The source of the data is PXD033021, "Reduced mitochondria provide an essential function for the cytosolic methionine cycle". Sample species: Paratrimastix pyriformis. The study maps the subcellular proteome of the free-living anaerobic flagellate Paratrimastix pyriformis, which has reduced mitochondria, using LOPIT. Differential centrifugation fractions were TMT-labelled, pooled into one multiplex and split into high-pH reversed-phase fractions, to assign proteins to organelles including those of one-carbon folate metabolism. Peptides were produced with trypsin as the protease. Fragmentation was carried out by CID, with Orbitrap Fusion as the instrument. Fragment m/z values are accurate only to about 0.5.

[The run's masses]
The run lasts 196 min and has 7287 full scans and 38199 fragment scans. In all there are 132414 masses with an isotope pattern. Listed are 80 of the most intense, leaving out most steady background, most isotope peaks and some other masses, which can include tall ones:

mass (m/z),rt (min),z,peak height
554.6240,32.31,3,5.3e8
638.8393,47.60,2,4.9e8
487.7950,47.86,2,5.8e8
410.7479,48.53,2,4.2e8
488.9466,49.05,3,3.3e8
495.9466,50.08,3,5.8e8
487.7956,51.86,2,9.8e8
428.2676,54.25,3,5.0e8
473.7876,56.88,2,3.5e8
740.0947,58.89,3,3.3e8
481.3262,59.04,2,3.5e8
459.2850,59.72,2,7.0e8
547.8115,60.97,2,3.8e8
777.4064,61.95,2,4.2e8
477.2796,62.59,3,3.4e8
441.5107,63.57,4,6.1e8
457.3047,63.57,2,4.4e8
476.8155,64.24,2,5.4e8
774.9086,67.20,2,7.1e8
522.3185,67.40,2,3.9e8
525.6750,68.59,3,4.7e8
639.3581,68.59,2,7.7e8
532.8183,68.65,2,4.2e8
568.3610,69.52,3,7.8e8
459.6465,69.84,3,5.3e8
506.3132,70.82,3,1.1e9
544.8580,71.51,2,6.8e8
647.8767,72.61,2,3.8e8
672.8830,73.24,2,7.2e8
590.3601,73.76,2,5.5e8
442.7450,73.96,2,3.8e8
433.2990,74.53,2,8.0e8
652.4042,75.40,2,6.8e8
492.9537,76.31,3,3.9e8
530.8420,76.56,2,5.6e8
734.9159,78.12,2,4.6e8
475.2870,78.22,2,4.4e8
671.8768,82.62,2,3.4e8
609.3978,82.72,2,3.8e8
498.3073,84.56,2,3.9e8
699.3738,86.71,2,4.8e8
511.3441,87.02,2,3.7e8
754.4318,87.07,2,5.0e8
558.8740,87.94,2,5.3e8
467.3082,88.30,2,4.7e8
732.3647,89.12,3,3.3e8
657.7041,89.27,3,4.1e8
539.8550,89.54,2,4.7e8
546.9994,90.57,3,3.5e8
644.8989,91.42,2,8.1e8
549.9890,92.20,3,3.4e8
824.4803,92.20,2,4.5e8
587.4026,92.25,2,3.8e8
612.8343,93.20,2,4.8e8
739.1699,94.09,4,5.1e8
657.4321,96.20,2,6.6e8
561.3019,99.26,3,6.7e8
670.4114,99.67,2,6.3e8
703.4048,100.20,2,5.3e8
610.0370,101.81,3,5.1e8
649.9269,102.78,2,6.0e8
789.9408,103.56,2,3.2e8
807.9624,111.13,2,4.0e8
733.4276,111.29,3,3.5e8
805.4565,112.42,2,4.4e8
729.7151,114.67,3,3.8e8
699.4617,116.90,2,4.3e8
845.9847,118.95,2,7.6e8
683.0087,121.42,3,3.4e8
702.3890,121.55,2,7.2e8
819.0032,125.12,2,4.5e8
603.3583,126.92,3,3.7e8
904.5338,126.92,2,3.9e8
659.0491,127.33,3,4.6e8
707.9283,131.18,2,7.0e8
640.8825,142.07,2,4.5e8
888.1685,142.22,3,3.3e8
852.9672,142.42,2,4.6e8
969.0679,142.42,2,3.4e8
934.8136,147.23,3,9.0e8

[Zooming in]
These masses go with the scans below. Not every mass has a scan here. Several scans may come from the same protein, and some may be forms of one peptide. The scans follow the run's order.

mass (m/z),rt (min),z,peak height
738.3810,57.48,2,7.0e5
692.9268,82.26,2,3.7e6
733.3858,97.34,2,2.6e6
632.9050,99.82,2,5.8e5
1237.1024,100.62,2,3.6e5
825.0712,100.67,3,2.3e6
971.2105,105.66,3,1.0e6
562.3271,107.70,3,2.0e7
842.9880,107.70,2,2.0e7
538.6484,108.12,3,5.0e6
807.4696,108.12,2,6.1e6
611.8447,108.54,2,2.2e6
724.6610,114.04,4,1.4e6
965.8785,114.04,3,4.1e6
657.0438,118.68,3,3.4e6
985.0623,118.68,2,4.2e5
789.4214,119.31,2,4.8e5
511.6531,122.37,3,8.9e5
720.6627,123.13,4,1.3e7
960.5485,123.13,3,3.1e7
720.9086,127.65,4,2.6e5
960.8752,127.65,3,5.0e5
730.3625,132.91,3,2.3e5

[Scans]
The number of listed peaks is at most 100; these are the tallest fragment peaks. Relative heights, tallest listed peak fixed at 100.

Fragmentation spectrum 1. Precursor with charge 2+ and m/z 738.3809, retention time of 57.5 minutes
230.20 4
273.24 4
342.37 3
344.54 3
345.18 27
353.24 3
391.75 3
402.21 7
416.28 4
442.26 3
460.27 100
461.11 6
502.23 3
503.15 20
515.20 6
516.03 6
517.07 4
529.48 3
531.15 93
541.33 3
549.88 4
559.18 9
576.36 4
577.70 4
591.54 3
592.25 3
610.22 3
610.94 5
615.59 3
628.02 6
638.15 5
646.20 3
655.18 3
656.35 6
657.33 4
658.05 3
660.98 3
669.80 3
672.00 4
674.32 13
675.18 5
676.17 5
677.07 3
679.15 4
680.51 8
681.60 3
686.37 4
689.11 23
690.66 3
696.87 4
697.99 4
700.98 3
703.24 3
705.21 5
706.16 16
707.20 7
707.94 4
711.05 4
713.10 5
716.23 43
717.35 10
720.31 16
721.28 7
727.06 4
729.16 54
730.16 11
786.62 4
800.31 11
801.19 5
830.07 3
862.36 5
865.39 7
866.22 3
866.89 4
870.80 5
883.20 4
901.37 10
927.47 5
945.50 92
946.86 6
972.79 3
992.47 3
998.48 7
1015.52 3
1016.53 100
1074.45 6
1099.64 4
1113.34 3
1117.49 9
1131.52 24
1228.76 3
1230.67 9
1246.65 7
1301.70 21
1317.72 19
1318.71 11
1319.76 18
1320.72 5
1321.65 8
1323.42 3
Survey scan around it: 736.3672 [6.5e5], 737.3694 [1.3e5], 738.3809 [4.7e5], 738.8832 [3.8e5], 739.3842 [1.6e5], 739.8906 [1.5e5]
Peak identities: [(460.27, "y4"), (945.50, "y9"), (1074.45, "y10"), (1131.52, "y11"), (345.18, "b1"), (402.21, "b2"), (531.15, "b3"), (800.31, "b6"), (901.37, "b7"), (1016.53, "b8"), (1117.49, "b9"), (1230.67, "b10"), (1301.70, "b11"), (442.26, "y4-H2O"), (927.47, "y9-H2O"), (610.22, "b4-H2O"), (998.48, "b8-H2O"), (503.15, "a3"), (461.11, "y4 isotope"), (801.19, "b6 isotope")]
Candidates:
- [TMT6plex]-DGEPTATDTLAR (near certain, 99%)

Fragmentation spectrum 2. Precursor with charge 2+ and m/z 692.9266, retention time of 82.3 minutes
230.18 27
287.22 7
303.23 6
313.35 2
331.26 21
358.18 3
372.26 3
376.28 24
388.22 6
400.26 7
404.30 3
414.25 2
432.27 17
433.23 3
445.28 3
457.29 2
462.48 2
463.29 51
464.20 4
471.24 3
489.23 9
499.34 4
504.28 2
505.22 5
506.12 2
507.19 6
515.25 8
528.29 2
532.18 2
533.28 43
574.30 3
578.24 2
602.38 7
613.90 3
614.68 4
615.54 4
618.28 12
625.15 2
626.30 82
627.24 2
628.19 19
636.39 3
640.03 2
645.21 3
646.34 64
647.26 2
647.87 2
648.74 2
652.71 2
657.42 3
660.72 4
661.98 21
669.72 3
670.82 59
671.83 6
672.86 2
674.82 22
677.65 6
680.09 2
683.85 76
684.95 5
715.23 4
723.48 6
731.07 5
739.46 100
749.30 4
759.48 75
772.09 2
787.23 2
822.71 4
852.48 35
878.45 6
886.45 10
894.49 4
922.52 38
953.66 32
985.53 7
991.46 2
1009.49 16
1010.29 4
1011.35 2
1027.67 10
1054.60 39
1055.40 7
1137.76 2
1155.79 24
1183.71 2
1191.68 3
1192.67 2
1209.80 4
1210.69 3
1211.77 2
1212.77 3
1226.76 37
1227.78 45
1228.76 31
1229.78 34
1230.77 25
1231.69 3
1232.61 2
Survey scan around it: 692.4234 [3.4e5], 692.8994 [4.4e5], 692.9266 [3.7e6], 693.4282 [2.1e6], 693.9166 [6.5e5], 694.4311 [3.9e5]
Peak identities: [(376.28, "y1"), (463.29, "y2"), (626.30, "y3"), (739.46, "y4"), (852.48, "y5"), (953.66, "y6"), (1054.60, "y7"), (331.26, "b1"), (432.27, "b2"), (533.28, "b3"), (646.34, "b4"), (759.48, "b5"), (922.52, "b6"), (1009.49, "b7"), (445.28, "y2-H2O"), (414.25, "b2-H2O"), (515.25, "b3-H2O"), (991.46, "b7-H2O"), (303.23, "a1"), (404.30, "a2"), (505.22, "a3"), (894.49, "a6"), (683.85, "parent-H2O 2+"), (433.23, "b2 isotope"), (464.20, "y2 isotope"), (627.24, "y3 isotope"), (647.26, "b4 isotope"), (1010.29, "b7 isotope")]
Candidates:
- [TMT6plex]-TTTILYSK[TMT6plex] (near certain, 99%)

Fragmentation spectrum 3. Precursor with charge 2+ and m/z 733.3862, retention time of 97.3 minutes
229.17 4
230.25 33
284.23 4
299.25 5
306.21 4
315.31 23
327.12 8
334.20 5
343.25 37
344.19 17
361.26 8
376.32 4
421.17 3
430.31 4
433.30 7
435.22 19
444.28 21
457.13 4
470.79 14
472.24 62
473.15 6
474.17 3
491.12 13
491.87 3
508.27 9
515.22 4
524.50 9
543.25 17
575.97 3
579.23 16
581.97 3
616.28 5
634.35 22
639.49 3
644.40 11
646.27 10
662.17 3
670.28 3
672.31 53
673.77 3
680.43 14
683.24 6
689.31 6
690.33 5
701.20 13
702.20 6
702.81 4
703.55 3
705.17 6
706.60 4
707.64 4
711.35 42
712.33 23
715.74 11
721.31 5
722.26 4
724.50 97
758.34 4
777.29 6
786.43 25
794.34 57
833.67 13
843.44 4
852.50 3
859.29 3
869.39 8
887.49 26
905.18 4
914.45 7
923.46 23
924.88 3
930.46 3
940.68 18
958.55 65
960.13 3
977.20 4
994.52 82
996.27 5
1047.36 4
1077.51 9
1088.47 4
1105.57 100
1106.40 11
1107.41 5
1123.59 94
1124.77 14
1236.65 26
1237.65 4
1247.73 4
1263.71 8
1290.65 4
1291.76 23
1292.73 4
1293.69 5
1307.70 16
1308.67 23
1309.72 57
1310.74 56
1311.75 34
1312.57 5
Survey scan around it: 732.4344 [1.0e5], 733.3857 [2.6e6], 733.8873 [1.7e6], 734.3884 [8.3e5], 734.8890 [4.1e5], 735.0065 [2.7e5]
Peak identities: [(361.26, "y2"), (508.27, "y3"), (579.23, "y4"), (680.43, "y5"), (794.34, "y6"), (923.46, "y7"), (994.52, "y8"), (1123.59, "y9"), (343.25, "b1"), (472.24, "b2"), (543.25, "b3"), (672.31, "b4"), (786.43, "b5"), (887.49, "b6"), (958.55, "b7"), (1105.57, "b8"), (1291.76, "b9"), (777.29, "y6-NH3"), (869.39, "b6-H2O"), (1088.47, "b8-NH3"), (315.31, "a1"), (444.28, "a2"), (644.40, "a4"), (1263.71, "a9"), (724.50, "parent-H2O 2+"), (473.15, "b2 isotope"), (1106.40, "b8 isotope"), (1124.77, "y9 isotope"), (1292.73, "b9 isotope")]
Candidates:
- [TMT6plex]-IEAENTAFWR (near certain, 99%)

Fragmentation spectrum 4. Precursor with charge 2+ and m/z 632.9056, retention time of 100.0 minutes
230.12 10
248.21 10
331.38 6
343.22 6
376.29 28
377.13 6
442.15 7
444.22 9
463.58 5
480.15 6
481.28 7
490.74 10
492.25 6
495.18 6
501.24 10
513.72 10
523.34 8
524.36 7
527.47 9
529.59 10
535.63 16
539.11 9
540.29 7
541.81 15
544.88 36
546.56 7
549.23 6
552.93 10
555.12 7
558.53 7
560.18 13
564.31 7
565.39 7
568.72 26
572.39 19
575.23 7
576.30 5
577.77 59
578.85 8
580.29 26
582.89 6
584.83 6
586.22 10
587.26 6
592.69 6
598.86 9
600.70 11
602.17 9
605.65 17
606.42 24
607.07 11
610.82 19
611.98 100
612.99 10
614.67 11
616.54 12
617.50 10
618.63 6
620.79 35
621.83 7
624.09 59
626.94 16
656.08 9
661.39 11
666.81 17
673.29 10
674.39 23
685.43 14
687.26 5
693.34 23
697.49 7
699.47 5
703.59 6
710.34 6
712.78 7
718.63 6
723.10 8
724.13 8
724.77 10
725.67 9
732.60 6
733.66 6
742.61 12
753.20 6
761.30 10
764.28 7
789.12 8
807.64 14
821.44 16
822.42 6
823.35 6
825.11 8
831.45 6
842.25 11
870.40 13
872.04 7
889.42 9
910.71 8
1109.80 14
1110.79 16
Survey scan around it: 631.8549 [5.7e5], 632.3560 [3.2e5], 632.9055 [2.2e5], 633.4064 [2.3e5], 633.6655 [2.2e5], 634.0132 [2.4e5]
Peak identities: [(376.29, "y1"), (523.34, "y2"), (580.29, "y3"), (693.34, "y4"), (821.44, "y6"), (444.22, "b2"), (501.24, "b3"), (572.39, "b4"), (685.43, "b5"), (889.42, "b7"), (624.09, "parent-H2O 2+"), (377.13, "y1 isotope"), (822.42, "y6 isotope")]
Candidates:
- [TMT6plex]-TLGAIGFK[TMT6plex] (near certain, 99%)

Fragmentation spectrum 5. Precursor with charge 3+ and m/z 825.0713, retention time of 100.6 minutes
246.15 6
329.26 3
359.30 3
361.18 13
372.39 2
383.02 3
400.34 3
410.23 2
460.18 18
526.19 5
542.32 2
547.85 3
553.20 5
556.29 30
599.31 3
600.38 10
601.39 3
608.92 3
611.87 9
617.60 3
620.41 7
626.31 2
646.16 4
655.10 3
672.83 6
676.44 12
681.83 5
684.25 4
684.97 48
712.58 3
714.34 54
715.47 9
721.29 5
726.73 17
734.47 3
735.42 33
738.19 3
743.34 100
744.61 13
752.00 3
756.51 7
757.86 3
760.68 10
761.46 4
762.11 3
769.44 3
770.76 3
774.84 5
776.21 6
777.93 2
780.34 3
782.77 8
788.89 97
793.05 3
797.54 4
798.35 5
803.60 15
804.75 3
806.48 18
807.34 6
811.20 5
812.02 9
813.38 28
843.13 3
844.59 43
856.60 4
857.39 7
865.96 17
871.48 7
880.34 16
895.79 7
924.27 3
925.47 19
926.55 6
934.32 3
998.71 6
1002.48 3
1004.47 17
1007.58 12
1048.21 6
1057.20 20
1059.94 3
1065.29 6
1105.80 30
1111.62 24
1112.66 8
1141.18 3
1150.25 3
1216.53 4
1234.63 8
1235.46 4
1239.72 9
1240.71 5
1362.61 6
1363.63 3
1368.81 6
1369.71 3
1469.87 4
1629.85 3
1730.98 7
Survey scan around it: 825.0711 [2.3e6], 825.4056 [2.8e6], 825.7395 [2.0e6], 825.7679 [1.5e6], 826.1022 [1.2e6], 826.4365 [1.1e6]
Peak identities: [(246.15, "y2"), (361.18, "y3"), (460.18, "y4"), (743.34, "y7"), (844.59, "y8"), (1004.47, "y9"), (553.20, "y10 2+"), (1234.63, "y11"), (1362.61, "y12"), (681.83, "y12 2+"), (774.84, "y13 2+"), (880.34, "y15 2+"), (329.26, "b1"), (400.34, "b2"), (600.38, "b4"), (714.34, "b5"), (925.47, "b7"), (1111.62, "b8"), (556.29, "b8 2+"), (1239.72, "b9"), (1368.81, "b10"), (684.97, "b10 2+"), (1469.87, "b11"), (735.42, "b11 2+"), (1629.85, "b12"), (865.96, "b13 2+"), (1007.58, "b16 2+"), (1057.20, "b17 2+"), (1216.53, "y11-H2O"), (806.48, "b12-H2O 2+"), (1105.80, "b18-H2O 2+"), (601.39, "b4 isotope"), (715.47, "b5 isotope"), (926.55, "b7 isotope"), (1112.66, "b8 isotope"), (1235.46, "y11 isotope"), (1240.71, "b9 isotope"), (1363.63, "y12 isotope"), (1369.71, "b10 isotope")]
Candidates:
- [TMT6plex]-VASLNPNWQETC[Carbamidomethyl]TPGEVDAR (near certain, 99%)

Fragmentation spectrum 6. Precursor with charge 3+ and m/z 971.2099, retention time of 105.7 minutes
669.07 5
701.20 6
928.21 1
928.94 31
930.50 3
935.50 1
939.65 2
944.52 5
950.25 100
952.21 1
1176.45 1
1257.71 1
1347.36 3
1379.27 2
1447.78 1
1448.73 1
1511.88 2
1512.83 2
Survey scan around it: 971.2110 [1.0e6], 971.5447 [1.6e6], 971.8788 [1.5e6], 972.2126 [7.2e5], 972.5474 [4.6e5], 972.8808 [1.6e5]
Peak identities: [(1511.88, "y13"), (930.50, "b7"), (701.20, "b9 2+"), (1512.83, "y13 isotope")]
Candidates:
- [TMT6plex]-M[Oxidation]LAAQGLIK[TMT6plex]PISVNSSQM[Oxidation]IYTR (toss-up, 60%)

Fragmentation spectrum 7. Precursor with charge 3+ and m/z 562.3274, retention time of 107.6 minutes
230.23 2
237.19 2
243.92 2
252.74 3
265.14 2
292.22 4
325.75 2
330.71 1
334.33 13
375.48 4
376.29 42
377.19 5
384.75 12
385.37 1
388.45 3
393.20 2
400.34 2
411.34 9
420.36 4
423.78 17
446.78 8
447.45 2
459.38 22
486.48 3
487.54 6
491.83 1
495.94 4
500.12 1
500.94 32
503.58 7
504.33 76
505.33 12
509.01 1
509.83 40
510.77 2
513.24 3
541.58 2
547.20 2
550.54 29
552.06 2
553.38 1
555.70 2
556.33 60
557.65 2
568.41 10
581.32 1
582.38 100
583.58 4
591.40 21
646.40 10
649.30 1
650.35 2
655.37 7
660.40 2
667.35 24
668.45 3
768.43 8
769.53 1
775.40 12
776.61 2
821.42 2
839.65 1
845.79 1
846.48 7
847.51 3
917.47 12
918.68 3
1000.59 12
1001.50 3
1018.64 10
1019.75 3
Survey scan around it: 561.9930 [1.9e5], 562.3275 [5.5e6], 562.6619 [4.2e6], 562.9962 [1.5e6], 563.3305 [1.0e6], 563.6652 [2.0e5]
Peak identities: [(376.29, "y1"), (504.33, "y2"), (252.74, "y2 2+"), (667.35, "y3"), (334.33, "y3 2+"), (768.43, "y4"), (384.75, "y4 2+"), (420.36, "y5 2+"), (660.40, "b4"), (775.40, "b5"), (388.45, "b5 2+"), (846.48, "b6"), (423.78, "b6 2+"), (917.47, "b7"), (459.38, "b7 2+"), (1018.64, "b8"), (509.83, "b8 2+"), (591.40, "b9 2+"), (655.37, "b10 2+"), (650.35, "y3-NH3"), (411.34, "y5-H2O 2+"), (446.78, "y6-H2O 2+"), (1000.59, "b8-H2O"), (500.94, "b8-H2O 2+"), (582.38, "b9-H2O 2+"), (646.40, "b10-H2O 2+"), (556.33, "parent-H2O 3+"), (377.19, "y1 isotope"), (505.33, "y2 isotope"), (668.45, "y3 isotope"), (769.53, "y4 isotope"), (847.51, "b6 isotope"), (1001.50, "b8-H2O isotope"), (1019.75, "b8 isotope")]
Candidates:
- [TMT6plex]-AVLFDAATYQK[TMT6plex] (near certain, 99%)

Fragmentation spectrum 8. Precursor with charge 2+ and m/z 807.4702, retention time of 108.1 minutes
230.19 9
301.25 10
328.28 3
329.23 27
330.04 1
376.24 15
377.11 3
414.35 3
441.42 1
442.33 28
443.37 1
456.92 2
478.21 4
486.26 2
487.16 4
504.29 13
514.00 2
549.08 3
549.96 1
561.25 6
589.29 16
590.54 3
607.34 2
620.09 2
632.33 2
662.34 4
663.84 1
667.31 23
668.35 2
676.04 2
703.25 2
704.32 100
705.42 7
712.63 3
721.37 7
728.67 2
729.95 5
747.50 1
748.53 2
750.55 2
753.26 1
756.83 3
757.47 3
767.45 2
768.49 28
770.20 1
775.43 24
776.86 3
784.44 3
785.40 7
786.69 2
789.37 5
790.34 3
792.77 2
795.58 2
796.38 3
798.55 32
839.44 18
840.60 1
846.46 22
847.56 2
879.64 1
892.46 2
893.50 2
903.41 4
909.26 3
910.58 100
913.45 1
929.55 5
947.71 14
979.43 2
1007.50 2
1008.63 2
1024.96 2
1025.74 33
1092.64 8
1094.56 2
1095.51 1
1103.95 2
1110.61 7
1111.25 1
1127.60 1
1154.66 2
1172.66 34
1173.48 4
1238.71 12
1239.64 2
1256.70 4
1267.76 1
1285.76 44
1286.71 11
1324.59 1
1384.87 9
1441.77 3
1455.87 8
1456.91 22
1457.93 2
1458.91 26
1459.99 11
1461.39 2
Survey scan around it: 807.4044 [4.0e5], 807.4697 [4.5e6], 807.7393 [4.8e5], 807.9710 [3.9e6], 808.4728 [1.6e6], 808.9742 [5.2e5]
Compared with scan 7, this peptide measures about 71.03 Da lighter. Recurring here: scan 7's y1, y2, y3 and y4. Shifted by that mass: that scan's b4 to 589.29 (b3 here), b5 to 704.32 (b4 here), b6 to 775.43 (b5 here), b7 to 846.46 (b6 here), b8 to 947.71 (b7 here).
Peak identities: [(376.24, "y1"), (504.29, "y2"), (667.31, "y3"), (768.49, "y4"), (839.44, "y5"), (910.58, "y6"), (1025.74, "y7"), (1172.66, "y8"), (1285.76, "y9"), (329.23, "b1"), (442.33, "b2"), (589.29, "b3"), (704.32, "b4"), (775.43, "b5"), (846.46, "b6"), (947.71, "b7"), (1110.61, "b8"), (1238.71, "b9"), (1007.50, "y7-H2O"), (757.47, "b5-H2O"), (929.55, "b7-H2O"), (1092.64, "b8-H2O"), (301.25, "a1"), (414.35, "a2"), (561.25, "a3"), (798.55, "parent-H2O 2+"), (377.11, "y1 isotope"), (443.37, "b2 isotope"), (668.35, "y3 isotope"), (705.42, "b4 isotope"), (840.60, "y5 isotope"), (847.56, "b6 isotope"), (1173.48, "y8 isotope"), (1239.64, "b9 isotope"), (1286.71, "y9 isotope")]
Candidates:
- [TMT6plex]-VLFDAATYQK[TMT6plex] (near certain, 99%)

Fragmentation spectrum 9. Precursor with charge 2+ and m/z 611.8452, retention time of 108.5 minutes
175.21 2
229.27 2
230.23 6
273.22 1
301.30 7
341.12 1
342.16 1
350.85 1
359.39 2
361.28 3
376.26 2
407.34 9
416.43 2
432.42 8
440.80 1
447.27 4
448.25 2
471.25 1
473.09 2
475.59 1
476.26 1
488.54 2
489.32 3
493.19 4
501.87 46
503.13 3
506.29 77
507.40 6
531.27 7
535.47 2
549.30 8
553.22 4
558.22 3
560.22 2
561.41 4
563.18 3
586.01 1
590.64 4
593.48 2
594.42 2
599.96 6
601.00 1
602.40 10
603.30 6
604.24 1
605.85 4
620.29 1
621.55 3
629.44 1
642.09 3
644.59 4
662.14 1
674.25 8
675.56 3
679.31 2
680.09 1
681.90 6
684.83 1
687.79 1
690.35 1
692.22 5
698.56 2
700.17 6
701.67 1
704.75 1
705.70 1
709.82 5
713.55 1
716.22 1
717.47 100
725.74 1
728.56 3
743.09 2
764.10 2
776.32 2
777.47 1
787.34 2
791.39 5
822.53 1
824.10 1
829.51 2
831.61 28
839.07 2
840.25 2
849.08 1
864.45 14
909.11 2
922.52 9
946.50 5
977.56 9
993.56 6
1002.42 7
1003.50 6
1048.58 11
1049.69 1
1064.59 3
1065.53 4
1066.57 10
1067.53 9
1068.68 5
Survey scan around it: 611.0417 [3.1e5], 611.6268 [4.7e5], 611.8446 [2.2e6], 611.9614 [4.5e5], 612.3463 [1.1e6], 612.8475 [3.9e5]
Peak identities: [(359.39, "y3"), (506.29, "y4"), (791.39, "y7"), (922.52, "y8"), (301.30, "b1"), (432.42, "b2"), (531.27, "b3"), (602.40, "b4"), (717.47, "b5"), (864.45, "b6"), (977.56, "b7"), (1048.58, "b8"), (489.32, "y4-NH3"), (507.40, "y4 isotope"), (1049.69, "b8 isotope")]
Candidates:
- [TMT6plex]-AMVADFLAR (near certain, 99%)

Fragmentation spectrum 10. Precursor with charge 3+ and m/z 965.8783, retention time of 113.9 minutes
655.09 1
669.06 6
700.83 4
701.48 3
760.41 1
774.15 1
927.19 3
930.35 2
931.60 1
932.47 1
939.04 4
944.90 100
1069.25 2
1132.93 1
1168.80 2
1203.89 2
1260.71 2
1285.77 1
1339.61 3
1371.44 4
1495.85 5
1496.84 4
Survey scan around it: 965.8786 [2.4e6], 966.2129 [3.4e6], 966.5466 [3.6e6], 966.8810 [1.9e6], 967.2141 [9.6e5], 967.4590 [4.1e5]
Peak identities: [(1495.85, "y13"), (927.19, "y14 2+"), (1260.71, "y21 2+"), (760.41, "b5"), (700.83, "b9 2+"), (1496.84, "y13 isotope")]
Candidates:
- [TMT6plex]-M[Oxidation]LAAQGLIK[TMT6plex]PISVNSSQMIYTR (very likely, 90%)

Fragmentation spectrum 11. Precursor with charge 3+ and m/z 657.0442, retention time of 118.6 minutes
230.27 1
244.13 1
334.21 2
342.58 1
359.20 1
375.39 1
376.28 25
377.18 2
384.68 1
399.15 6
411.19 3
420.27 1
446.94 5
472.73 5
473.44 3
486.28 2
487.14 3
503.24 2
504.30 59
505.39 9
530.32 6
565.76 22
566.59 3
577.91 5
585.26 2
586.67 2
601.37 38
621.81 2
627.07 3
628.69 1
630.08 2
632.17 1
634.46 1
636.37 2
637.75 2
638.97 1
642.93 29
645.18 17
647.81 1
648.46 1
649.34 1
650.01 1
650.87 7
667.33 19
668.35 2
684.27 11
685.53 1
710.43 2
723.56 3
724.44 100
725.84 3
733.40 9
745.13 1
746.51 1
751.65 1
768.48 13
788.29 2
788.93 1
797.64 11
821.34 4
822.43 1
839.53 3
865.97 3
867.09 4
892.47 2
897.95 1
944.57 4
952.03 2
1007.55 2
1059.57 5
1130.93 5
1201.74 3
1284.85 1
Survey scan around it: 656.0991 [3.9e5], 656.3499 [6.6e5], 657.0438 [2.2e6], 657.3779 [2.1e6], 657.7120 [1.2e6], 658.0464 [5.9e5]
Against scan 7, this peptide measures about 284.15 Da heavier. Recurring here: that scan's y1, y2, y3, y3 2+ and y4. Moved by the same mass, divided by the ion's charge: scan 7's b4 to 944.57 (b7 here), b5 to 1059.57 (b8 here), b5 2+ to 530.32 (b8 2+ here), b6 2+ to 565.76 (b9 2+ here), b7 to 1201.74 (b10 here).
Peak identities: [(376.28, "y1"), (504.30, "y2"), (667.33, "y3"), (334.21, "y3 2+"), (768.48, "y4"), (839.53, "y5"), (586.67, "y8 2+"), (585.26, "b4"), (944.57, "b7"), (472.73, "b7 2+"), (1059.57, "b8"), (530.32, "b8 2+"), (565.76, "b9 2+"), (1201.74, "b10"), (601.37, "b10 2+"), (733.40, "b12 2+"), (892.47, "y6-H2O"), (577.91, "y8-H2O 2+"), (642.93, "b11-H2O 2+"), (724.44, "b12-H2O 2+"), (797.64, "b13 2+ or b6"), (377.18, "y1 isotope"), (505.39, "y2 isotope"), (668.35, "y3 isotope")]
Candidates:
- [TMT6plex]-AVNAVLFDAATYQK[TMT6plex] (near certain, 99%)

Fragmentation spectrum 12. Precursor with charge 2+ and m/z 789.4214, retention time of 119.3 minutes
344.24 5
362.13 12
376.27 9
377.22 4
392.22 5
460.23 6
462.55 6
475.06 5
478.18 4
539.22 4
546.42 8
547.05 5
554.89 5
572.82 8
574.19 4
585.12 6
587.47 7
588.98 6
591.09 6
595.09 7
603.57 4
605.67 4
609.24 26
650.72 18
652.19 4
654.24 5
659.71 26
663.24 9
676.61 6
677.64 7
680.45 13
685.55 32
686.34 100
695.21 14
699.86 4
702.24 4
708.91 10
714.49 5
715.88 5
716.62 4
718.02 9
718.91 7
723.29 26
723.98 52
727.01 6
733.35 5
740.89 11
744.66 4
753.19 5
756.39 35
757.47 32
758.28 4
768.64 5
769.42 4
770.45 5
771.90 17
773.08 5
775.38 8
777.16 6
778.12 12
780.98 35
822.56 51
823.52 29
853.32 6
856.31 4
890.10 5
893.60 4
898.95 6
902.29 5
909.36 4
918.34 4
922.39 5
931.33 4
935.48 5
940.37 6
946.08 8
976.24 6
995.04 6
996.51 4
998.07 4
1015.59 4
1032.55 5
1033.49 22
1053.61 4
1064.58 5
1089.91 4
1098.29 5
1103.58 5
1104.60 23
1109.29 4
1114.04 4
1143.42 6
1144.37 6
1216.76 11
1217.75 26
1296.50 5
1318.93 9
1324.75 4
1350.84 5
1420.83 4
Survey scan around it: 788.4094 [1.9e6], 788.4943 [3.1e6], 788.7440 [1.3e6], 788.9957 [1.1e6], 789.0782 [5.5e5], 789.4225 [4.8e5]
Peak identities: [(362.13, "y4"), (546.42, "y6"), (756.39, "y8"), (609.24, "b3"), (723.29, "b4"), (822.56, "b5"), (1032.55, "b7"), (1103.58, "b8"), (1216.76, "b9"), (1015.59, "b7-NH3"), (823.52, "b5 isotope")]
Candidates:
- [TMT6plex]-SYENVPIALTAGN (near certain, 99%)

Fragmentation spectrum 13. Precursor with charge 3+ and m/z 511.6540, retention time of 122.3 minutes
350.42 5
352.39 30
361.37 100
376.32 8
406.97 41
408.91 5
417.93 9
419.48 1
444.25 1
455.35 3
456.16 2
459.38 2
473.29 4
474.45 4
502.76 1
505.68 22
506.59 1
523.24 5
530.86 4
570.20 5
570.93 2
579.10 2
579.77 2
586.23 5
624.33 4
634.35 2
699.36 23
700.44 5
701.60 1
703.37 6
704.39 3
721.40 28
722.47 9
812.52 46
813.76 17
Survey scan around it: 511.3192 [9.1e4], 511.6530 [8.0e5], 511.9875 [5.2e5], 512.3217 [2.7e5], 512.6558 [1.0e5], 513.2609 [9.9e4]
Peak identities: [(376.32, "y1"), (586.23, "y3"), (505.68, "parent-H2O 3+")]
Candidates:
- [TMT6plex]-GVSFEVVLPK[TMT6plex] (long shot, 20%)
- [TMT6plex]-ALRDFNIPK[TMT6plex] isolated at M+1 (long shot, 5%)
Different peptides fit this precursor.

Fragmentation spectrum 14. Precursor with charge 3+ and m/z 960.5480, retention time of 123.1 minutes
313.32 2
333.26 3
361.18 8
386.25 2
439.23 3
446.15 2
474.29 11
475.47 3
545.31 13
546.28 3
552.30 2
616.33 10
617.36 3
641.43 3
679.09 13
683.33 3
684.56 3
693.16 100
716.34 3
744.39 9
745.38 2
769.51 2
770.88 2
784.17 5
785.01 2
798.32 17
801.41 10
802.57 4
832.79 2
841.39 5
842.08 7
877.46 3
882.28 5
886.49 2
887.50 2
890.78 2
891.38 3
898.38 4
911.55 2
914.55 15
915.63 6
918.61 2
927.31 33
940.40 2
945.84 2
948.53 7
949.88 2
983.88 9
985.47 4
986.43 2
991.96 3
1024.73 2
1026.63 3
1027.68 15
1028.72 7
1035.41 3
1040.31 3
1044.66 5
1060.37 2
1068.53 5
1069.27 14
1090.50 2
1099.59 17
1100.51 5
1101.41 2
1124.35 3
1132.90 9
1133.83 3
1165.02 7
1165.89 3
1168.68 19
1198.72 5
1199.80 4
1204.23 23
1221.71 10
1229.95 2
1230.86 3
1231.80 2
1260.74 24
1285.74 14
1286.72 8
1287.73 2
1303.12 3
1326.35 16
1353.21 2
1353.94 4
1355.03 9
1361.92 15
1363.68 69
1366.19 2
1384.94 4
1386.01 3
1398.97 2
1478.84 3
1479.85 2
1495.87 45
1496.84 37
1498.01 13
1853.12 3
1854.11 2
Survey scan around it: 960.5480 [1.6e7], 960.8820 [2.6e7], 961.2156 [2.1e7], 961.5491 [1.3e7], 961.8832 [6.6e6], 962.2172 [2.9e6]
Relative to scan 10, this peptide measures about 15.99 Da lighter. Recurring here: that scan's y13 and y14 2+. Moved by the same mass, divided by the ion's charge: scan 10's b5 to 744.39, b9 2+ to 693.16.
Peak identities: [(439.23, "y3"), (552.30, "y4"), (683.33, "y5"), (898.38, "y7"), (985.47, "y8"), (1099.59, "y9"), (1198.72, "y10"), (1285.74, "y11"), (1495.87, "y13"), (1853.12, "y14"), (927.31, "y14 2+"), (983.88, "y15 2+"), (1040.31, "y16 2+"), (1068.53, "y17 2+"), (1132.90, "y18 2+"), (361.18, "b1"), (474.29, "b2"), (545.31, "b3"), (616.33, "b4"), (744.39, "b5"), (801.41, "b6"), (914.55, "b7"), (1027.68, "b8"), (1384.94, "b9"), (693.16, "b9 2+"), (798.32, "b11 2+"), (1035.41, "b16 2+"), (1353.21, "b21 2+"), (333.26, "a1"), (475.47, "b2 isotope"), (546.28, "b3 isotope"), (617.36, "b4 isotope"), (745.38, "b5 isotope"), (802.57, "b6 isotope"), (915.63, "b7 isotope"), (986.43, "y8 isotope"), (1028.72, "b8 isotope"), (1100.51, "y9 isotope"), (1199.80, "y10 isotope"), (1286.72, "y11 isotope"), (1386.01, "b9 isotope"), (1496.84, "y13 isotope"), (1854.11, "y14 isotope")]
Candidates:
- [TMT6plex]-MLAAQGLIK[TMT6plex]PISVNSSQMIYTR (near certain, 99%)

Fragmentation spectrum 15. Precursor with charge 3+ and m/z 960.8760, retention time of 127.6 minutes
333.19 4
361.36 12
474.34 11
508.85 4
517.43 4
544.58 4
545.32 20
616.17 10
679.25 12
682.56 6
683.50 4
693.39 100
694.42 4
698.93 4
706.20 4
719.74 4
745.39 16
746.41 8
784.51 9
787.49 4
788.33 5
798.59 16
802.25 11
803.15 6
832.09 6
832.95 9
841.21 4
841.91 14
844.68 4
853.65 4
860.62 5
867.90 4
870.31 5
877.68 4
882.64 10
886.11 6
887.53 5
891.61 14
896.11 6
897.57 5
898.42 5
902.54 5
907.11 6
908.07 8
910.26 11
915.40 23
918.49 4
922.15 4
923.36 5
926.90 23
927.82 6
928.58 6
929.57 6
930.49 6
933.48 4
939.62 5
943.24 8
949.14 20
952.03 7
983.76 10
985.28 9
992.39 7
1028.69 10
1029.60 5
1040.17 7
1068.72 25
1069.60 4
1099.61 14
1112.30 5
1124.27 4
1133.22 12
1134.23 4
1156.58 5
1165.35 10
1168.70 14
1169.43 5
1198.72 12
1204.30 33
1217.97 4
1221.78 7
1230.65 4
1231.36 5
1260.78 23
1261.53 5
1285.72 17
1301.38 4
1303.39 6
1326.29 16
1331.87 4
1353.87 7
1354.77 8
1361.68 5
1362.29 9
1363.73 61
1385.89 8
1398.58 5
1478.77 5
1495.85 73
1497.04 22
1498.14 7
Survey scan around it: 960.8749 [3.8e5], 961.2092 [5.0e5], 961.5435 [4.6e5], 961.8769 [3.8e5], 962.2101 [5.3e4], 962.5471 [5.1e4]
Relative to scan 14, this peptide measures about 0.98 Da heavier. The peaks in common include scan 14's y9, y10, y11, y13, y14 2+, y16 2+, y17 2+ and y18 2+.
Peak identities: [(1099.61, "y9"), (1198.72, "y10"), (1285.72, "y11"), (1495.85, "y13"), (926.90, "y14 2+"), (1040.17, "y16 2+"), (1068.72, "y17 2+"), (1133.22, "y18 2+"), (1168.70, "y19 2+"), (1204.30, "y20 2+"), (1260.78, "y21 2+"), (361.36, "b1"), (474.34, "b2"), (545.32, "b3"), (745.39, "b5"), (915.40, "b7"), (1028.69, "b8"), (1385.89, "b9"), (693.39, "b9 2+"), (798.59, "b11 2+"), (841.91, "b12 2+"), (891.61, "b13 2+"), (992.39, "b15 2+"), (1165.35, "b18 2+"), (1221.78, "b19 2+"), (1303.39, "b20 2+"), (1353.87, "b21 2+"), (784.51, "b6-H2O"), (897.57, "b7-H2O"), (882.64, "b13-H2O 2+"), (517.43, "a3"), (746.41, "b5 isotope"), (1029.60, "b8 isotope"), (1497.04, "y13 isotope")]
Candidates:
- [TMT6plex]-MLAAQ[Deamidated]GLIK[TMT6plex]PISVNSSQMIYTR (near certain, 99%)

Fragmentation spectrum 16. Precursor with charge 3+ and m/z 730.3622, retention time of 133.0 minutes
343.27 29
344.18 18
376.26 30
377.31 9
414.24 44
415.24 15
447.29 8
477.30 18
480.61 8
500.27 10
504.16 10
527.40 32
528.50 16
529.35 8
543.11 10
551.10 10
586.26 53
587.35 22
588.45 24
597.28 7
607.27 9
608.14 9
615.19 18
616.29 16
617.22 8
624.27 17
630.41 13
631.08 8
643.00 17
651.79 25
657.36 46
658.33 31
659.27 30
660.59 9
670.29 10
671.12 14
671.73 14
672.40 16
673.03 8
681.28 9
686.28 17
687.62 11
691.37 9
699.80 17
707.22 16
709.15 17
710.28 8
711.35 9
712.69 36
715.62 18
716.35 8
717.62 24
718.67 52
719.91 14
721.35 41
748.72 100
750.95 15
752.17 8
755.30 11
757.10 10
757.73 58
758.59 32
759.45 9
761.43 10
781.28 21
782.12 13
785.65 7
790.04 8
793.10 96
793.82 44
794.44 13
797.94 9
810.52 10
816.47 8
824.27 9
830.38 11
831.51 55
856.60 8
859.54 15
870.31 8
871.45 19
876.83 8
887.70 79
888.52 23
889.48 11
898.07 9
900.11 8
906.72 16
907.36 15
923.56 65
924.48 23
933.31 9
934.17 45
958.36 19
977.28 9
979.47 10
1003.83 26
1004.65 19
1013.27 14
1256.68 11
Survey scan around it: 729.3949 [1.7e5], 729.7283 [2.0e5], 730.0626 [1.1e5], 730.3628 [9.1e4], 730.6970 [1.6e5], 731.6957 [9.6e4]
Peak identities: [(376.26, "y1"), (477.30, "y2"), (624.27, "y3"), (651.79, "y9 2+"), (687.62, "y10 2+"), (716.35, "y11 2+"), (824.27, "y13 2+"), (859.54, "y14 2+"), (923.56, "y15 2+"), (543.11, "b5"), (672.40, "b6"), (816.47, "b8"), (958.36, "b10"), (907.36, "b17 2+"), (870.31, "b9-NH3"), (377.31, "y1 isotope")]
Candidates:
- [Acetyl]-ATEQAESGAAGFQFQFTK[TMT6plex] (very likely, 95%)

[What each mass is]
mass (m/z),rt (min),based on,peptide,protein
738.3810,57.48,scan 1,[TMT6plex]-DGEPTATDTLAR,Kinesin-like protein (A0ABQ8UK85)
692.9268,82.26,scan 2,[TMT6plex]-TTTILYSK[TMT6plex],Kinesin-like protein (A0ABQ8UK85)
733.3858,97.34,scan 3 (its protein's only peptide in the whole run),[TMT6plex]-IEAENTAFWR,tRNA-uridine aminocarboxypropyltransferase 1 (A0ABQ8UQR1) (rests on one peptide)
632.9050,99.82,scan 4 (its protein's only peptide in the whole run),[TMT6plex]-TLGAIGFK[TMT6plex],Uncharacterized protein (A0ABQ8U689) (rests on one peptide)
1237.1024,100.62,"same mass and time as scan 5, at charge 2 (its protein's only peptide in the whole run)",[TMT6plex]-VASLNPNWQETC[Carbamidomethyl]TPGEVDAR,UPF0160 protein C27H6.8 (A0ABQ8UJ46) (rests on one peptide)
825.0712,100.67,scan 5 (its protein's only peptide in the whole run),[TMT6plex]-VASLNPNWQETC[Carbamidomethyl]TPGEVDAR,UPF0160 protein C27H6.8 (A0ABQ8UJ46) (rests on one peptide)
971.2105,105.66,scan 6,[TMT6plex]-M[Oxidation]LAAQGLIK[TMT6plex]PISVNSSQM[Oxidation]IYTR (uncertain),"40S ribosomal protein S25 (A0ABQ8UUD8), if the peptide is right"
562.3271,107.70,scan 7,[TMT6plex]-AVLFDAATYQK[TMT6plex],40S ribosomal protein S25 (A0ABQ8UUD8)
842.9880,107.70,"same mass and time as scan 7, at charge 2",[TMT6plex]-AVLFDAATYQK[TMT6plex],40S ribosomal protein S25 (A0ABQ8UUD8)
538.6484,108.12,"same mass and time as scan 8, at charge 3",[TMT6plex]-VLFDAATYQK[TMT6plex],40S ribosomal protein S25 (A0ABQ8UUD8)
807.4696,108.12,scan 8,[TMT6plex]-VLFDAATYQK[TMT6plex],40S ribosomal protein S25 (A0ABQ8UUD8)
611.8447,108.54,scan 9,[TMT6plex]-AMVADFLAR,Calcium-binding protein 39 (A0ABQ8UNK6)
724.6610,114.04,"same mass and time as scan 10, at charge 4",[TMT6plex]-M[Oxidation]LAAQGLIK[TMT6plex]PISVNSSQMIYTR,40S ribosomal protein S25 (A0ABQ8UUD8)
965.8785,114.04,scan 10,[TMT6plex]-M[Oxidation]LAAQGLIK[TMT6plex]PISVNSSQMIYTR,40S ribosomal protein S25 (A0ABQ8UUD8)
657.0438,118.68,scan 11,[TMT6plex]-AVNAVLFDAATYQK[TMT6plex],40S ribosomal protein S25 (A0ABQ8UUD8)
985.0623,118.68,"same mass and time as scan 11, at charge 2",[TMT6plex]-AVNAVLFDAATYQK[TMT6plex],40S ribosomal protein S25 (A0ABQ8UUD8)
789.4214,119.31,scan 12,[TMT6plex]-SYENVPIALTAGN,Calcium-binding protein 39 (A0ABQ8UNK6)
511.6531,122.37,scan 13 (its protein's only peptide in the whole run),[TMT6plex]-GVSFEVVLPK[TMT6plex] (only a guess),"DNA repair protein (A0ABQ8URI0), if the peptide is right (rests on one peptide)"
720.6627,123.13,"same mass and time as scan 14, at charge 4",[TMT6plex]-MLAAQGLIK[TMT6plex]PISVNSSQMIYTR,40S ribosomal protein S25 (A0ABQ8UUD8)
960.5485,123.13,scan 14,[TMT6plex]-MLAAQGLIK[TMT6plex]PISVNSSQMIYTR,40S ribosomal protein S25 (A0ABQ8UUD8)
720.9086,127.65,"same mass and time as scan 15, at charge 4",[TMT6plex]-MLAAQ[Deamidated]GLIK[TMT6plex]PISVNSSQMIYTR,40S ribosomal protein S25 (A0ABQ8UUD8)
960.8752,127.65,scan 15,[TMT6plex]-MLAAQ[Deamidated]GLIK[TMT6plex]PISVNSSQMIYTR,40S ribosomal protein S25 (A0ABQ8UUD8)
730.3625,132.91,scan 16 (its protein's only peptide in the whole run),[Acetyl]-ATEQAESGAAGFQFQFTK[TMT6plex],N-acetyltransferase domain-containing protein (A0ABQ8UV68) (rests on one peptide)

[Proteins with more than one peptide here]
- Scans 1 and 2: 2 peptides of Kinesin-like protein (PAPYR_7349, A0ABQ8UK85). These scans cover residues 245-264 of its 381 residues.
- Scans 7, 8, 10, 11, 14 and 15: 4 peptides of 40S ribosomal protein S25 (PAPYR_1812, A0ABQ8UUD8). These scans cover residues 31-44 and 77-98 of its 112 residues. Scan 6 may belong here too.
- Scans 9 and 12: 2 peptides of Calcium-binding protein 39 (PAPYR_3009, A0ABQ8UNK6). These scans cover residues 132-144 and 196-204 of its 331 residues.